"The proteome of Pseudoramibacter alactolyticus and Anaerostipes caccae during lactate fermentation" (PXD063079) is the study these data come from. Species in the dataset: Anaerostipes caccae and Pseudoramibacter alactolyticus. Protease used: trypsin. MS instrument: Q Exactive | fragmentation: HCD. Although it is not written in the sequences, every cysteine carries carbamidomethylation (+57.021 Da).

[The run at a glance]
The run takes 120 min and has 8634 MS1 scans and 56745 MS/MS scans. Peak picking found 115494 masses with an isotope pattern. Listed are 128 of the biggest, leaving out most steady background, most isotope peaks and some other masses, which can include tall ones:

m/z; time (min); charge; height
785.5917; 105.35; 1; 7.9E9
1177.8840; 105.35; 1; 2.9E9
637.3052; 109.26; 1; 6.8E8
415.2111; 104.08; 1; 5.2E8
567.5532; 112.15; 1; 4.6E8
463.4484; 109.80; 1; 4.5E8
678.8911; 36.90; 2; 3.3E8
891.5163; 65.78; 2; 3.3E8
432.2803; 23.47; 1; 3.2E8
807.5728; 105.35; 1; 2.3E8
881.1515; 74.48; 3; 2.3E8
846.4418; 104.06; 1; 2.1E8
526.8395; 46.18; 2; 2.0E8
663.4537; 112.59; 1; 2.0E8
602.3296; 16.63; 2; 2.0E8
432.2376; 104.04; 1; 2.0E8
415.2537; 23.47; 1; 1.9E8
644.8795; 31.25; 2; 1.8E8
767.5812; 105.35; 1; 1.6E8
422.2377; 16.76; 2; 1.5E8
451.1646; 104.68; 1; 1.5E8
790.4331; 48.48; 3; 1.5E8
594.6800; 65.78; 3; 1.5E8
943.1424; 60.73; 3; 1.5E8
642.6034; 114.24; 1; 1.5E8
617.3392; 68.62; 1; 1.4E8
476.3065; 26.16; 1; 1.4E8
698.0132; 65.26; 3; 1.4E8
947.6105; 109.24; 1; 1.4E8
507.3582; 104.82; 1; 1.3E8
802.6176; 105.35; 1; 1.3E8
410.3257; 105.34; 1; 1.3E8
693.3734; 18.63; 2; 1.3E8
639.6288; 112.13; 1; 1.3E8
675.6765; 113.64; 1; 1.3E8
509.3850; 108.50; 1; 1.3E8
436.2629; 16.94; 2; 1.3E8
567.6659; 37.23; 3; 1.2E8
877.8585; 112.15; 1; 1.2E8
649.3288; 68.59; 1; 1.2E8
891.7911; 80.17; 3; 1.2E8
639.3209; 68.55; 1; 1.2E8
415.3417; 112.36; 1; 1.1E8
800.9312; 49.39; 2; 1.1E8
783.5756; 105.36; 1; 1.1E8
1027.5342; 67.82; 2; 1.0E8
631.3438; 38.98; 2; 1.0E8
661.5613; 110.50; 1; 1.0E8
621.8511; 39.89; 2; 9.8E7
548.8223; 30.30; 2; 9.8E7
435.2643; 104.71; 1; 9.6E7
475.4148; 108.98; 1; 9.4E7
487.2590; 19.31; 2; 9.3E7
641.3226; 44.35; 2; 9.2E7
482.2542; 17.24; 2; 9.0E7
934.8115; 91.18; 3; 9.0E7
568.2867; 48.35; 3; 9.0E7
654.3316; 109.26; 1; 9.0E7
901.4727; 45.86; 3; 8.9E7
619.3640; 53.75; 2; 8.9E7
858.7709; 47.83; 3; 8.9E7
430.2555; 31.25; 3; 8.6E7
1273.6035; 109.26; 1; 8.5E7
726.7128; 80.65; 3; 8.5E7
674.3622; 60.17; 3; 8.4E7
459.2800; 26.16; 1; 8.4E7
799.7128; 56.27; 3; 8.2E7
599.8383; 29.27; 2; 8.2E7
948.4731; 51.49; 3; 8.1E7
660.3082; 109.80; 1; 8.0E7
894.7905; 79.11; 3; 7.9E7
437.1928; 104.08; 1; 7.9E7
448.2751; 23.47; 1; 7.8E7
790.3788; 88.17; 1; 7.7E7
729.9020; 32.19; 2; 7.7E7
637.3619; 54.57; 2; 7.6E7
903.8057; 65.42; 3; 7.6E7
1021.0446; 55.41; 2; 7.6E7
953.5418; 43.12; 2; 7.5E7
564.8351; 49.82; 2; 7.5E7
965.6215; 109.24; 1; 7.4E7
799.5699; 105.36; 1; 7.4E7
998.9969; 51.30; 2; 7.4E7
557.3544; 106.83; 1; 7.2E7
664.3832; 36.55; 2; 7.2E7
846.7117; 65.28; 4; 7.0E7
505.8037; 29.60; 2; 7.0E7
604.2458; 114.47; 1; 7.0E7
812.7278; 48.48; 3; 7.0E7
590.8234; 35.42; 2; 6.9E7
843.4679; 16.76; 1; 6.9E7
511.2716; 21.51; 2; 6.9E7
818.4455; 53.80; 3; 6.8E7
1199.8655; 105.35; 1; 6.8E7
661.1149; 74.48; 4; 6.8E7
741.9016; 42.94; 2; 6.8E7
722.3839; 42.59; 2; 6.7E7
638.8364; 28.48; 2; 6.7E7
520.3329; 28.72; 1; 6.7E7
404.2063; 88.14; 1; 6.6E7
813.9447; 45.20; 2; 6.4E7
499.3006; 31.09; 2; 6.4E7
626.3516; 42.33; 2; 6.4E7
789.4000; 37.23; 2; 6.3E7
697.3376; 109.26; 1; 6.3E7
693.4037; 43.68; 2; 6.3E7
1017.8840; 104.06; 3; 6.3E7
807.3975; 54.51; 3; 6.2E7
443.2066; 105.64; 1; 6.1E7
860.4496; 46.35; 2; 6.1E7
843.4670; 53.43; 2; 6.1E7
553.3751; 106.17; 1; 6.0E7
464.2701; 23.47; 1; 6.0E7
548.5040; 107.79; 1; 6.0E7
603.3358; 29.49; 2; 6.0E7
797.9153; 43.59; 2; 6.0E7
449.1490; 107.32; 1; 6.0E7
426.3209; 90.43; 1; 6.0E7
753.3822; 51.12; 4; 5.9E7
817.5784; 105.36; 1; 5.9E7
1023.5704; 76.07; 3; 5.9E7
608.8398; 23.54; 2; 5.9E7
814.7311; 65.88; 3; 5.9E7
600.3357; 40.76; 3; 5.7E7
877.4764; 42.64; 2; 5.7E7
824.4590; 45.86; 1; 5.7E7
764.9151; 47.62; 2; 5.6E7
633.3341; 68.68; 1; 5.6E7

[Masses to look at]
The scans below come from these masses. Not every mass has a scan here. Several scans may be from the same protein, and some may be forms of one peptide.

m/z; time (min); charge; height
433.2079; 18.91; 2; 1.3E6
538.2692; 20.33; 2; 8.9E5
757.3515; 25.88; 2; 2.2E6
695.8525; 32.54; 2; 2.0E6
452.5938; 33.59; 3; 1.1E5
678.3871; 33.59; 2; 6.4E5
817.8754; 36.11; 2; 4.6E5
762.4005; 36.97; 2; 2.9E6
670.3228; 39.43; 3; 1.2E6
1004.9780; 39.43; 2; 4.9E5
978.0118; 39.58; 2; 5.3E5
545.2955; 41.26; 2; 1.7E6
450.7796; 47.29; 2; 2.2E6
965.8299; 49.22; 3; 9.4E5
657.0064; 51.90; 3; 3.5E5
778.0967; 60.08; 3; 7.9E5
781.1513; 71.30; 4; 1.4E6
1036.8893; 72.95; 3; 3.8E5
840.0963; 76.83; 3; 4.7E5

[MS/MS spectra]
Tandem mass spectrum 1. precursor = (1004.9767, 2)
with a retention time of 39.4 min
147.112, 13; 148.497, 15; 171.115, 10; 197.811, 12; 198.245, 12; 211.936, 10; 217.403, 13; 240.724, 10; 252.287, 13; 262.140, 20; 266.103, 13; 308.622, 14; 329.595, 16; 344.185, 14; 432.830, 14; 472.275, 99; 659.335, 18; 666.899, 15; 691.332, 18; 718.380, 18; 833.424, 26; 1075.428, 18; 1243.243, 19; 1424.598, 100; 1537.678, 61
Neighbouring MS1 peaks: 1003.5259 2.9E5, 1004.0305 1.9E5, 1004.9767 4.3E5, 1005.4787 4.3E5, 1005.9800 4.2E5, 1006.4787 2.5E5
Candidate peptides:
  AFRETIDACMNDIPLDK - 0.90
Fragment ions: 147.112 (y1), 262.140 (y2), 472.275 (y4), 718.380 (b6), 833.424 (b7), 1424.598 (b12), 1537.678 (b13)

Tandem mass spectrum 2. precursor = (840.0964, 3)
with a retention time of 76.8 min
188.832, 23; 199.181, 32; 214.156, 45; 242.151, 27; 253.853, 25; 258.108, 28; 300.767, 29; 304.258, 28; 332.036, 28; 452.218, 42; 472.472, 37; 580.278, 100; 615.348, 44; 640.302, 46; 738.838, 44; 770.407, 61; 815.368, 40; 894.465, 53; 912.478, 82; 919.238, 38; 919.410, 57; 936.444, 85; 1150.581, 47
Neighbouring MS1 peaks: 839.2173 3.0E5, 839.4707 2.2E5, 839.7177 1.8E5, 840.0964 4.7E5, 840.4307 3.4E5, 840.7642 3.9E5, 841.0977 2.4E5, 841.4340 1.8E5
Candidate peptides:
  QLSQAEIAAIVDETIQEVGAASM[+15.9949]K - 0.90
Fragment ions: 214.156 (a2), 242.151 (b2), 258.108 (int(QE)), 452.218 (y4), 580.278 (y6), 615.348 (y7-CH4SO), 770.407 (b7), 894.465 (b9-H2O), 912.478 (b9), 936.444 (y9), 1150.581 (y11)

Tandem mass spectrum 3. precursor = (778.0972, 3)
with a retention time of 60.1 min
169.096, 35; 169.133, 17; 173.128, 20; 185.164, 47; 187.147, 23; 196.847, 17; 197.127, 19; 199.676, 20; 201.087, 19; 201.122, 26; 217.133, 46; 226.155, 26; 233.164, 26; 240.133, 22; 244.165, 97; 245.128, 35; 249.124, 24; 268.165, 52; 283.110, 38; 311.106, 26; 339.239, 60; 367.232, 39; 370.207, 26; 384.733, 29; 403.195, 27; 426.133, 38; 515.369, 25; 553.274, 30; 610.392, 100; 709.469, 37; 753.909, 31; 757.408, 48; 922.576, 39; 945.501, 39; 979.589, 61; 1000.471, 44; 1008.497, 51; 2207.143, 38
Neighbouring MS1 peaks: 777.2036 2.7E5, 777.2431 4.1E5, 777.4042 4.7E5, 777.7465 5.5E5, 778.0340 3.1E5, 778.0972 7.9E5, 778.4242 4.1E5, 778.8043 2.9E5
Candidate peptides:
  M[+15.9949]YDIKPMLPFVGGGVVPGLVPK isolated at M+2 - 0.90
Fragment ions: 226.155 (y2-H2O), 244.165 (y2), 268.165 (int(PGL)), 283.110 (a2), 311.106 (b2), 339.239 (int(IKP)), 367.232 (int(VPGL)), 426.133 (b3), 553.274 (b9^2), 610.392 (y6), 709.469 (y7), 922.576 (y10), 979.589 (y11), 1008.497 (b8)

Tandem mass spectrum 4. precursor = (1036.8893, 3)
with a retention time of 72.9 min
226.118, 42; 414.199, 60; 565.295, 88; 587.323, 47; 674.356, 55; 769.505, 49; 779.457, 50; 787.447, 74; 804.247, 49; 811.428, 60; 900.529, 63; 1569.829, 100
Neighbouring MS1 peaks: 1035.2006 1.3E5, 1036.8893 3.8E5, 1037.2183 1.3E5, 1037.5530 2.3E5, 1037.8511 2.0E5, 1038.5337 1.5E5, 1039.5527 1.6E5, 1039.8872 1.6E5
Candidate peptides:
  EERPVAFLVQM[+15.9949]ASQFESKILIEAGNKR isolated at M+2 - 0.55
Fragment ions: 674.356 (y6), 787.447 (y7), 900.529 (y8)

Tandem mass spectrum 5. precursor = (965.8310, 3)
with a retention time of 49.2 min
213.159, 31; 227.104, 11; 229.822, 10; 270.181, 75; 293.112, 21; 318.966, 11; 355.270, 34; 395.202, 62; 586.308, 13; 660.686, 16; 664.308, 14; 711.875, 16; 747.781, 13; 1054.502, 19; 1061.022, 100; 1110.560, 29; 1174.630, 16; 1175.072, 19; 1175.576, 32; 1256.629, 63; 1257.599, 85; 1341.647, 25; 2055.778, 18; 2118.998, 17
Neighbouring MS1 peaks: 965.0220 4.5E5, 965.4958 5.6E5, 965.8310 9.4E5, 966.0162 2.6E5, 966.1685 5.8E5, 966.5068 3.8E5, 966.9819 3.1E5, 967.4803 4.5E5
Candidate peptides:
  VIGIYEVPAYENRTDLVNAIGPDGYR isolated at M+1 - 0.90
Fragment ions: 213.159 (b2), 270.181 (b3), 293.112 (int(YE)), 395.202 (y3), 664.308 (y6), 1061.022 (y19^2), 1110.560 (y20^2), 1174.630 (y11), 1175.072 (y21^2), 1175.576 (y21^2 iso1), 1256.629 (y22^2), 1341.647 (y24^2)

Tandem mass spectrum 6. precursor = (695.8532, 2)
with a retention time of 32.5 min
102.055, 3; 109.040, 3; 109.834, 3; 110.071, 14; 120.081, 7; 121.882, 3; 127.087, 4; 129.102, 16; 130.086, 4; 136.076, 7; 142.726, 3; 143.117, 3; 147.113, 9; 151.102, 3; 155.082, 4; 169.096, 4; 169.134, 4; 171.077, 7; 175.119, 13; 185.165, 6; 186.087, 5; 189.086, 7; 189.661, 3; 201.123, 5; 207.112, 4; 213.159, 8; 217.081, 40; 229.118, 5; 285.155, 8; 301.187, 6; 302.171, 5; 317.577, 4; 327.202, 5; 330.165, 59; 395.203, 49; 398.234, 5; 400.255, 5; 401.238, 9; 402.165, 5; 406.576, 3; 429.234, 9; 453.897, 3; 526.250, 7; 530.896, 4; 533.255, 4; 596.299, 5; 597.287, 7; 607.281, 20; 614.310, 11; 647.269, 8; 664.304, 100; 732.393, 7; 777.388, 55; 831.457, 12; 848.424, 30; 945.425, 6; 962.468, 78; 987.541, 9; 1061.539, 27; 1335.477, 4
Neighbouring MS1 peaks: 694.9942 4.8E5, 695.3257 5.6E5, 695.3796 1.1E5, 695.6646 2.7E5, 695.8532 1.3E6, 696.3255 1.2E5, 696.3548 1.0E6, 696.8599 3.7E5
Candidate peptides:
  TDLVNAIGPDGYR - 0.99
Fragment ions: 127.087 (int(GP-CO)), 136.076 (imm(Y)), 155.082 (int(GP)), 175.119 (y1), 185.165 (int(LV-CO)), 186.087 (int(NA)), 189.086 (a2), 201.123 (int(DL-CO)), 213.159 (int(LV)), 217.081 (b2), 229.118 (int(DL)), 285.155 (int(VNA)), 302.171 (a3), 327.202 (int(LVN)), 330.165 (b3), 395.203 (y3), 401.238 (a4), 429.234 (b4), 526.250 (b5-NH3), 596.299 (b6-H2O), 597.287 (b6-NH3), 607.281 (y5), 614.310 (b6), 664.304 (y6), 777.388 (y7), 848.424 (y8), 962.468 (y9), 1061.539 (y10)

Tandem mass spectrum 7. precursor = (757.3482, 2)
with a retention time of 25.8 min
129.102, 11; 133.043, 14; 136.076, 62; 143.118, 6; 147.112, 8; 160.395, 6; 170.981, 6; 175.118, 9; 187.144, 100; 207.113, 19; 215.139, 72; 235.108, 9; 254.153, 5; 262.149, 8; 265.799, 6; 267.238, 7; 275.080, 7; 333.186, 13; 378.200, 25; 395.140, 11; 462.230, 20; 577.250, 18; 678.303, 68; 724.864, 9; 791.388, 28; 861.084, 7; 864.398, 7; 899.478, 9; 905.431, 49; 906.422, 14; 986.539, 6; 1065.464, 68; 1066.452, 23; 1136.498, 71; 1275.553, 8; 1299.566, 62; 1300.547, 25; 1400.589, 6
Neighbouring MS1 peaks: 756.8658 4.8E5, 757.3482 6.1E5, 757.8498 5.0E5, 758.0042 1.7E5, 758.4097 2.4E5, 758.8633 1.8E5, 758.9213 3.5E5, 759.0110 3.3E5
Candidate peptides:
  TLYACNITDEASR - 0.99
Fragment ions: 133.043 (imm(C(cam))), 136.076 (imm(Y)), 175.118 (y1), 187.144 (a2), 207.113 (int(YA-CO)), 215.139 (b2), 235.108 (int(YA)), 262.149 (y2), 275.080 (int(CN)), 333.186 (y3), 378.200 (b3), 395.140 (int(YAC)), 462.230 (y4), 577.250 (y5), 678.303 (y6), 791.388 (y7), 905.431 (y8), 1065.464 (y9), 1136.498 (y10), 1299.566 (y11)

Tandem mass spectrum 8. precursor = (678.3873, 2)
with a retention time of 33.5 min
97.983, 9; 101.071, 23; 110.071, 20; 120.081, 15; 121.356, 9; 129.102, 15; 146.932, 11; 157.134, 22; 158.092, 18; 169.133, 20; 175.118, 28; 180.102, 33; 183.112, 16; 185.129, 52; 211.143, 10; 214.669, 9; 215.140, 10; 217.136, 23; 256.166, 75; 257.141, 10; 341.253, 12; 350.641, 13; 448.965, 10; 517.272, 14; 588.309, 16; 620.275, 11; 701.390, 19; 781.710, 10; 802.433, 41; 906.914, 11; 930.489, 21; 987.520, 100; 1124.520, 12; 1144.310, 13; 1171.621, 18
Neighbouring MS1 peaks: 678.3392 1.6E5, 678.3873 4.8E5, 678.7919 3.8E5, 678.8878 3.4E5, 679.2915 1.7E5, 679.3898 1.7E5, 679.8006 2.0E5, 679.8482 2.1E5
Candidate peptides:
  IAAIGQTLAAEAAR - 0.99
Fragment ions: 101.071 (imm(Q)), 157.134 (a2), 158.092 (y1-NH3), 175.118 (y1), 185.129 (b2), 215.140 (int(TL)), 256.166 (b3), 517.272 (y5), 588.309 (y6), 701.390 (y7), 802.433 (y8), 930.489 (y9), 987.520 (y10), 1171.621 (y12)

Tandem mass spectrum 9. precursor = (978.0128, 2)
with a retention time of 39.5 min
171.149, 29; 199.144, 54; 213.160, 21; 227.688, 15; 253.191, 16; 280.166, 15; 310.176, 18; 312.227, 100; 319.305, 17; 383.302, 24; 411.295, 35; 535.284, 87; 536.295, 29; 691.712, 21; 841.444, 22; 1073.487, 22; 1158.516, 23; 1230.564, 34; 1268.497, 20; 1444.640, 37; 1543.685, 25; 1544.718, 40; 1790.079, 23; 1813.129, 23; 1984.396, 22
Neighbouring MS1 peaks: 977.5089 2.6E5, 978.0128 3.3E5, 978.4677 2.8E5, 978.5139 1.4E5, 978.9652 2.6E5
Candidate peptides:
  VVLVVNTATGCGFTPQYK isolated at M+1 - 0.90
Fragment ions: 171.149 (a2), 199.144 (b2), 213.160 (int(VL)), 310.176 (y2), 312.227 (b3), 383.302 (a4), 411.295 (b4), 535.284 (y4), 1158.516 (y10), 1444.640 (y13)

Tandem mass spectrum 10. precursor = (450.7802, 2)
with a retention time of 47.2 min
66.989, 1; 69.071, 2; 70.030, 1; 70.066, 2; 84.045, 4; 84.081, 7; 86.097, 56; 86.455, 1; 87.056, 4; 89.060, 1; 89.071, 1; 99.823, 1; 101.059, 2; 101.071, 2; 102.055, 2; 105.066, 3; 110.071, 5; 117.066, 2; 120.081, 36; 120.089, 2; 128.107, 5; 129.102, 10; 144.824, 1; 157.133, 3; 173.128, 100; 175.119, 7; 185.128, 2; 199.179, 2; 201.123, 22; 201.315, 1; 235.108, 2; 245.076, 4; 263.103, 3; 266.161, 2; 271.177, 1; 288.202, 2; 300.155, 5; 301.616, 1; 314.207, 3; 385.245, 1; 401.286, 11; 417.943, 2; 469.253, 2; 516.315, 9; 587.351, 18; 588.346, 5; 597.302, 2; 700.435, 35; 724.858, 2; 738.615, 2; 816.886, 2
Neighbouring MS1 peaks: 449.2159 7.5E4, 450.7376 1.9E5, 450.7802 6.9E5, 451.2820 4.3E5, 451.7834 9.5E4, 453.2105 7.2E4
Candidate peptides:
  VTLAEVIR - 0.98
Fragment ions: 84.045 (imm(E-H2O)), 86.097 (imm(L/I)), 102.055 (imm(E)), 157.133 (int(LA-CO)), 173.128 (a2), 175.119 (y1), 185.128 (int(LA)), 201.123 (b2), 271.177 (y2-NH3), 288.202 (y2), 300.155 (int(AEV)), 314.207 (b3), 385.245 (b4), 516.315 (y4), 587.351 (y5), 700.435 (y6)

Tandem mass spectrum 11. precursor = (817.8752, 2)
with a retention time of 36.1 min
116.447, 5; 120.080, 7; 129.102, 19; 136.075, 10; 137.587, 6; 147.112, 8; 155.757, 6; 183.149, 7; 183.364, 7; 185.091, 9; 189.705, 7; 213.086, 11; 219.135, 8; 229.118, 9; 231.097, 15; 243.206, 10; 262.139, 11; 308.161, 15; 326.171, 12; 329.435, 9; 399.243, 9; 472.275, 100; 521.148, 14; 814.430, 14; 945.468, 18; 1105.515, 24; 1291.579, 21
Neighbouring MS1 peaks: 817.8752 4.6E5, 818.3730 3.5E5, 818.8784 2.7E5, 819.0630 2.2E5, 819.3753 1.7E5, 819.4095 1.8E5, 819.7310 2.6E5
Compared with scan 1, this peptide measures about 374.20 Da lighter. Shared peaks include scan 1's y1, y2 and y4.
Candidate peptides:
  ETIDACMNDIPLDK - 0.99
Fragment ions: 129.102 (y1-H2O), 147.112 (y1), 213.086 (b2-H2O), 229.118 (int(ID)), 231.097 (b2), 262.139 (y2), 326.171 (b3-H2O), 472.275 (y4), 521.148 (int(CMND)), 814.430 (y7), 945.468 (y8)

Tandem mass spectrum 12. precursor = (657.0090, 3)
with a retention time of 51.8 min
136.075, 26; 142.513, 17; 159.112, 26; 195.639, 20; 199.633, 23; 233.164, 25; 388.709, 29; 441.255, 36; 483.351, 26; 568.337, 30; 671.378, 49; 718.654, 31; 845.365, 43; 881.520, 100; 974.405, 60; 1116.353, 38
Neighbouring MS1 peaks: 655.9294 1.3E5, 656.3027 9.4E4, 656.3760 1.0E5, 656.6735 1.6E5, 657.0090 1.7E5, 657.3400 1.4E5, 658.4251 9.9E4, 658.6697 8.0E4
Candidate peptides:
  KSDVN[+0.9840]GENELPIYTFLK isolated at M+1 - 0.45
  KSDVNGEN[+0.9840]ELPIYTFLK isolated at M+1 - 0.25
Fragment ions for the leading candidate: 136.075 (imm(Y)), 441.255 (y7^2), 671.378 (y5), 845.365 (b8), 881.520 (y7), 974.405 (b9)

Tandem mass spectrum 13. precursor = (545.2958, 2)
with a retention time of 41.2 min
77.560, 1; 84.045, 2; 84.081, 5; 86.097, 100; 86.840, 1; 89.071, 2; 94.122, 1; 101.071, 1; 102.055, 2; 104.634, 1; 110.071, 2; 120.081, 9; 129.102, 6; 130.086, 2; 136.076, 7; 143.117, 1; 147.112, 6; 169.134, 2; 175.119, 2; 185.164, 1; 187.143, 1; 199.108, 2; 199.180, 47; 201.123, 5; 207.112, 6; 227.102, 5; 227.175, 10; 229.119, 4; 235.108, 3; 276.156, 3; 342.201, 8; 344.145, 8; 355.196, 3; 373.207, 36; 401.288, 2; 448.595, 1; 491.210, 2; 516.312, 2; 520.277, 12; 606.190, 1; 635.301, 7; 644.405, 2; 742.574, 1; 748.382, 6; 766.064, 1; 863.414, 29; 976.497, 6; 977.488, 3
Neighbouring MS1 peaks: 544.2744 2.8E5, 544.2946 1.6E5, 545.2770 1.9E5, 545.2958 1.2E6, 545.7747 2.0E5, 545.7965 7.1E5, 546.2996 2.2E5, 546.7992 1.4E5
Candidate peptides:
  LLDIDFPEK - 0.99
Fragment ions: 84.045 (imm(E-H2O)), 84.081 (imm(K-NH3)), 86.097 (imm(L/I)), 102.055 (imm(E)), 120.081 (imm(F)), 129.102 (y1-H2O), 130.086 (y1-NH3), 147.112 (y1), 199.108 (int(PE-CO)), 199.180 (a2), 201.123 (int(LD-CO)), 227.102 (int(PE)), 227.175 (b2), 229.119 (int(LD)), 276.156 (y2), 342.201 (b3), 344.145 (int(DID)), 355.196 (y3-H2O), 373.207 (y3), 491.210 (int(DIDF)), 520.277 (y4), 635.301 (y5), 748.382 (y6), 863.414 (y7), 976.497 (y8)

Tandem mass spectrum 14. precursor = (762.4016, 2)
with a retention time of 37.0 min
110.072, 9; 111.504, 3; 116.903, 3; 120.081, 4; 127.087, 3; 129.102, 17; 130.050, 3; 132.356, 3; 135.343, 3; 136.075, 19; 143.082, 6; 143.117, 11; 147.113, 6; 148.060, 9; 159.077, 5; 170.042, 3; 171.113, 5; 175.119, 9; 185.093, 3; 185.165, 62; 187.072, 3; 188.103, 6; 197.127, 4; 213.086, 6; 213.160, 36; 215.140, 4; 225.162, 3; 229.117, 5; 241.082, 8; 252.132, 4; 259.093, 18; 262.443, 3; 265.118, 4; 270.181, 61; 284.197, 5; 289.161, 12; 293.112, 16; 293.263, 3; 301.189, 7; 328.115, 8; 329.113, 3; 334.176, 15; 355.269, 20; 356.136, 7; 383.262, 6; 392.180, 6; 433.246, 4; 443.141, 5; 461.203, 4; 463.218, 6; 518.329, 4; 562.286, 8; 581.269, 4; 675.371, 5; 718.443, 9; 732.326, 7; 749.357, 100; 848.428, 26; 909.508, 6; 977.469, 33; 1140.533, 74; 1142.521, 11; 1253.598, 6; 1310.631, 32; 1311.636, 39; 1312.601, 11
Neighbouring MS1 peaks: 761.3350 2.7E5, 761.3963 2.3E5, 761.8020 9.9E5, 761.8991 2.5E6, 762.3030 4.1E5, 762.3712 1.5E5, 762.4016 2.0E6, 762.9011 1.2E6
Candidate peptides:
  VIGIYEVPAYENR isolated at M+1 - 0.99
Fragment ions: 136.075 (imm(Y)), 143.117 (int(IG-CO)), 171.113 (int(IG)), 175.119 (y1), 185.165 (a2), 197.127 (int(VP)), 213.160 (b2), 229.117 (int(EV)), 265.118 (int(YE-CO)), 270.181 (b3), 284.197 (int(IGI)), 289.161 (y2), 293.112 (int(YE)), 334.176 (int(GIY)), 355.269 (a4), 383.262 (b4), 392.180 (int(YEV)), 461.203 (int(PAYE)), 463.218 (int(GIYE)), 581.269 (y4), 675.371 (b6), 732.326 (y6-NH3), 749.357 (y6), 848.428 (y7), 977.469 (y8), 1140.533 (y9), 1310.631 (y11), 1311.636 (y11 iso1)

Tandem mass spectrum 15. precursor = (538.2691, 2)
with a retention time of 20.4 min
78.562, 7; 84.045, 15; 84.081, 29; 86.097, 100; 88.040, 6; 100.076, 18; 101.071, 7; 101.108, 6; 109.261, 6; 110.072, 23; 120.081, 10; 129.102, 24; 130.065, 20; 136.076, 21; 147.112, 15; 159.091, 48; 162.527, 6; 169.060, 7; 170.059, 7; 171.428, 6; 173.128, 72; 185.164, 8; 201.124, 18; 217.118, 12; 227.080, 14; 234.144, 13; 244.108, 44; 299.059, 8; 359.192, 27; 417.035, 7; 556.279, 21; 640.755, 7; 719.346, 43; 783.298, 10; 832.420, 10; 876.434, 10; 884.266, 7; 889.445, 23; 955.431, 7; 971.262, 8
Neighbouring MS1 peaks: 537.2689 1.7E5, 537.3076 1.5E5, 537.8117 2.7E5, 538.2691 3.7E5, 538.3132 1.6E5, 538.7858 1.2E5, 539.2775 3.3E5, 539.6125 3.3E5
Candidate peptides:
  WGIYGAGHSK - 0.99
Fragment ions: 84.081 (imm(K-NH3)), 86.097 (imm(L/I)), 101.108 (imm(K)), 110.072 (imm(H)), 129.102 (y1-H2O), 136.076 (imm(Y)), 147.112 (y1), 159.091 (imm(W)), 217.118 (y2-NH3), 234.144 (y2), 244.108 (b2), 556.279 (y6), 719.346 (y7), 832.420 (y8), 889.445 (y9)

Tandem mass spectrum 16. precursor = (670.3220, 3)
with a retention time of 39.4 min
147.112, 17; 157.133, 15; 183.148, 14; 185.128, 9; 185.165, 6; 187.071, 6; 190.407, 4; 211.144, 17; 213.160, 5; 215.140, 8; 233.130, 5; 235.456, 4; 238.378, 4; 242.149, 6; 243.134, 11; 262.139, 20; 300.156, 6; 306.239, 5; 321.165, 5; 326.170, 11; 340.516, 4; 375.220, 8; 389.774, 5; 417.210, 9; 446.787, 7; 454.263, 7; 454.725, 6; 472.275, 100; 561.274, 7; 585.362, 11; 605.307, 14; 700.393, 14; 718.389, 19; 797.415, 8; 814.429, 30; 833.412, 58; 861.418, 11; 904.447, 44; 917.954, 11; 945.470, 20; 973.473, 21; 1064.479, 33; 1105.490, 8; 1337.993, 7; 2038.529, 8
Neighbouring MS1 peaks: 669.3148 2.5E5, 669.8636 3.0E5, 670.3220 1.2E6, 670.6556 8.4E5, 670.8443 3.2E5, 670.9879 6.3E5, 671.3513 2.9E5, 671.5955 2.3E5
The same neutral mass as scan 1, in a different charge state and at about the same time. The peaks in common include scan 1's b6, b7, y1, y2 and y4.
Candidate peptides:
  AFRETIDACMNDIPLDK - 0.99
Fragment ions: 147.112 (y1), 183.148 (int(IP-CO)), 187.071 (int(DA)), 211.144 (int(IP)), 215.140 (int(TI)), 262.139 (y2), 300.156 (int(IDA)), 326.170 (int(DIP)), 375.220 (b3), 417.210 (b7^2), 454.263 (y4-H2O), 472.275 (y4), 585.362 (y5), 605.307 (b5), 700.393 (y6), 718.389 (b6), 797.415 (y7-NH3), 814.429 (y7), 833.412 (b7), 904.447 (b8), 945.470 (y8), 1064.479 (b9), 1105.490 (y9)

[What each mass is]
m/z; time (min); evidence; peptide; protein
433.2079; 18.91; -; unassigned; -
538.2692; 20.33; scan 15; WGIYGAGHSK; Ribulose bisphosphate carboxylase large chain, catalytic domain protein (E6MG22)
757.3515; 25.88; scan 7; TLYACNITDEASR; Ribulose bisphosphate carboxylase large chain, catalytic domain protein (E6MG22)
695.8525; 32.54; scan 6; TDLVNAIGPDGYR; Ribulose bisphosphate carboxylase large chain, catalytic domain protein (E6MG22)
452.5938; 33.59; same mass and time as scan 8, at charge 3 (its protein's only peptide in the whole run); IAAIGQTLAAEAAR; hydA (rests on one peptide)
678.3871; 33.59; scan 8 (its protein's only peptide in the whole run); IAAIGQTLAAEAAR; hydA (rests on one peptide)
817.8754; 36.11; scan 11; ETIDACMNDIPLDK; Ribulose bisphosphate carboxylase large chain, catalytic domain protein (E6MG22)
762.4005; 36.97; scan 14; VIGIYEVPAYENR isolated at M+1; Ribulose bisphosphate carboxylase large chain, catalytic domain protein (E6MG22)
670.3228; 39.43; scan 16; AFRETIDACMNDIPLDK; Ribulose bisphosphate carboxylase large chain, catalytic domain protein (E6MG22)
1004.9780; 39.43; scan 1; AFRETIDACMNDIPLDK; Ribulose bisphosphate carboxylase large chain, catalytic domain protein (E6MG22)
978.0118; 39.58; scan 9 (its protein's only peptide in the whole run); VVLVVNTATGCGFTPQYK isolated at M+1; Glutathione peroxidase (E6MEP8) (rests on one peptide)
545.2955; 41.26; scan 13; LLDIDFPEK; Ribulose bisphosphate carboxylase large chain, catalytic domain protein (E6MG22)
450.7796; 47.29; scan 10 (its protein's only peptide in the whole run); VTLAEVIR; fnt (rests on one peptide)
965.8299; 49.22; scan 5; VIGIYEVPAYENRTDLVNAIGPDGYR isolated at M+1; Ribulose bisphosphate carboxylase large chain, catalytic domain protein (E6MG22)
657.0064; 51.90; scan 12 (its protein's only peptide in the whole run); KSDVN[+0.9840]GENELPIYTFLK isolated at M+1 (only a guess); Glutathione peroxidase (E6MEP8), if the peptide is right (rests on one peptide)
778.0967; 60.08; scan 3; M[+15.9949]YDIKPMLPFVGGGVVPGLVPK isolated at M+2; Ribulose bisphosphate carboxylase large chain, catalytic domain protein (E6MG22)
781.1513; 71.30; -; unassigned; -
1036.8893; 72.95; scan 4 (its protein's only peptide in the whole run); EERPVAFLVQM[+15.9949]ASQFESKILIEAGNKR isolated at M+2 (uncertain); Phosphocarrier, HPr family (B0MAQ6), if the peptide is right (rests on one peptide)
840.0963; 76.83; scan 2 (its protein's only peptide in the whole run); QLSQAEIAAIVDETIQEVGAASM[+15.9949]K; YqeY-like protein (E6MF86) (rests on one peptide)

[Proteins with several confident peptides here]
- Scans 1, 3, 5, 6, 7, 11, 13, 14, 15 and 16: 9 peptides of Ribulose bisphosphate carboxylase large chain, catalytic domain protein (HMP0721_0955, E6MG22). These scans cover residues 73-98, 134-142, 236-248, 351-372, 402-418 and 434-443 of its 448 residues.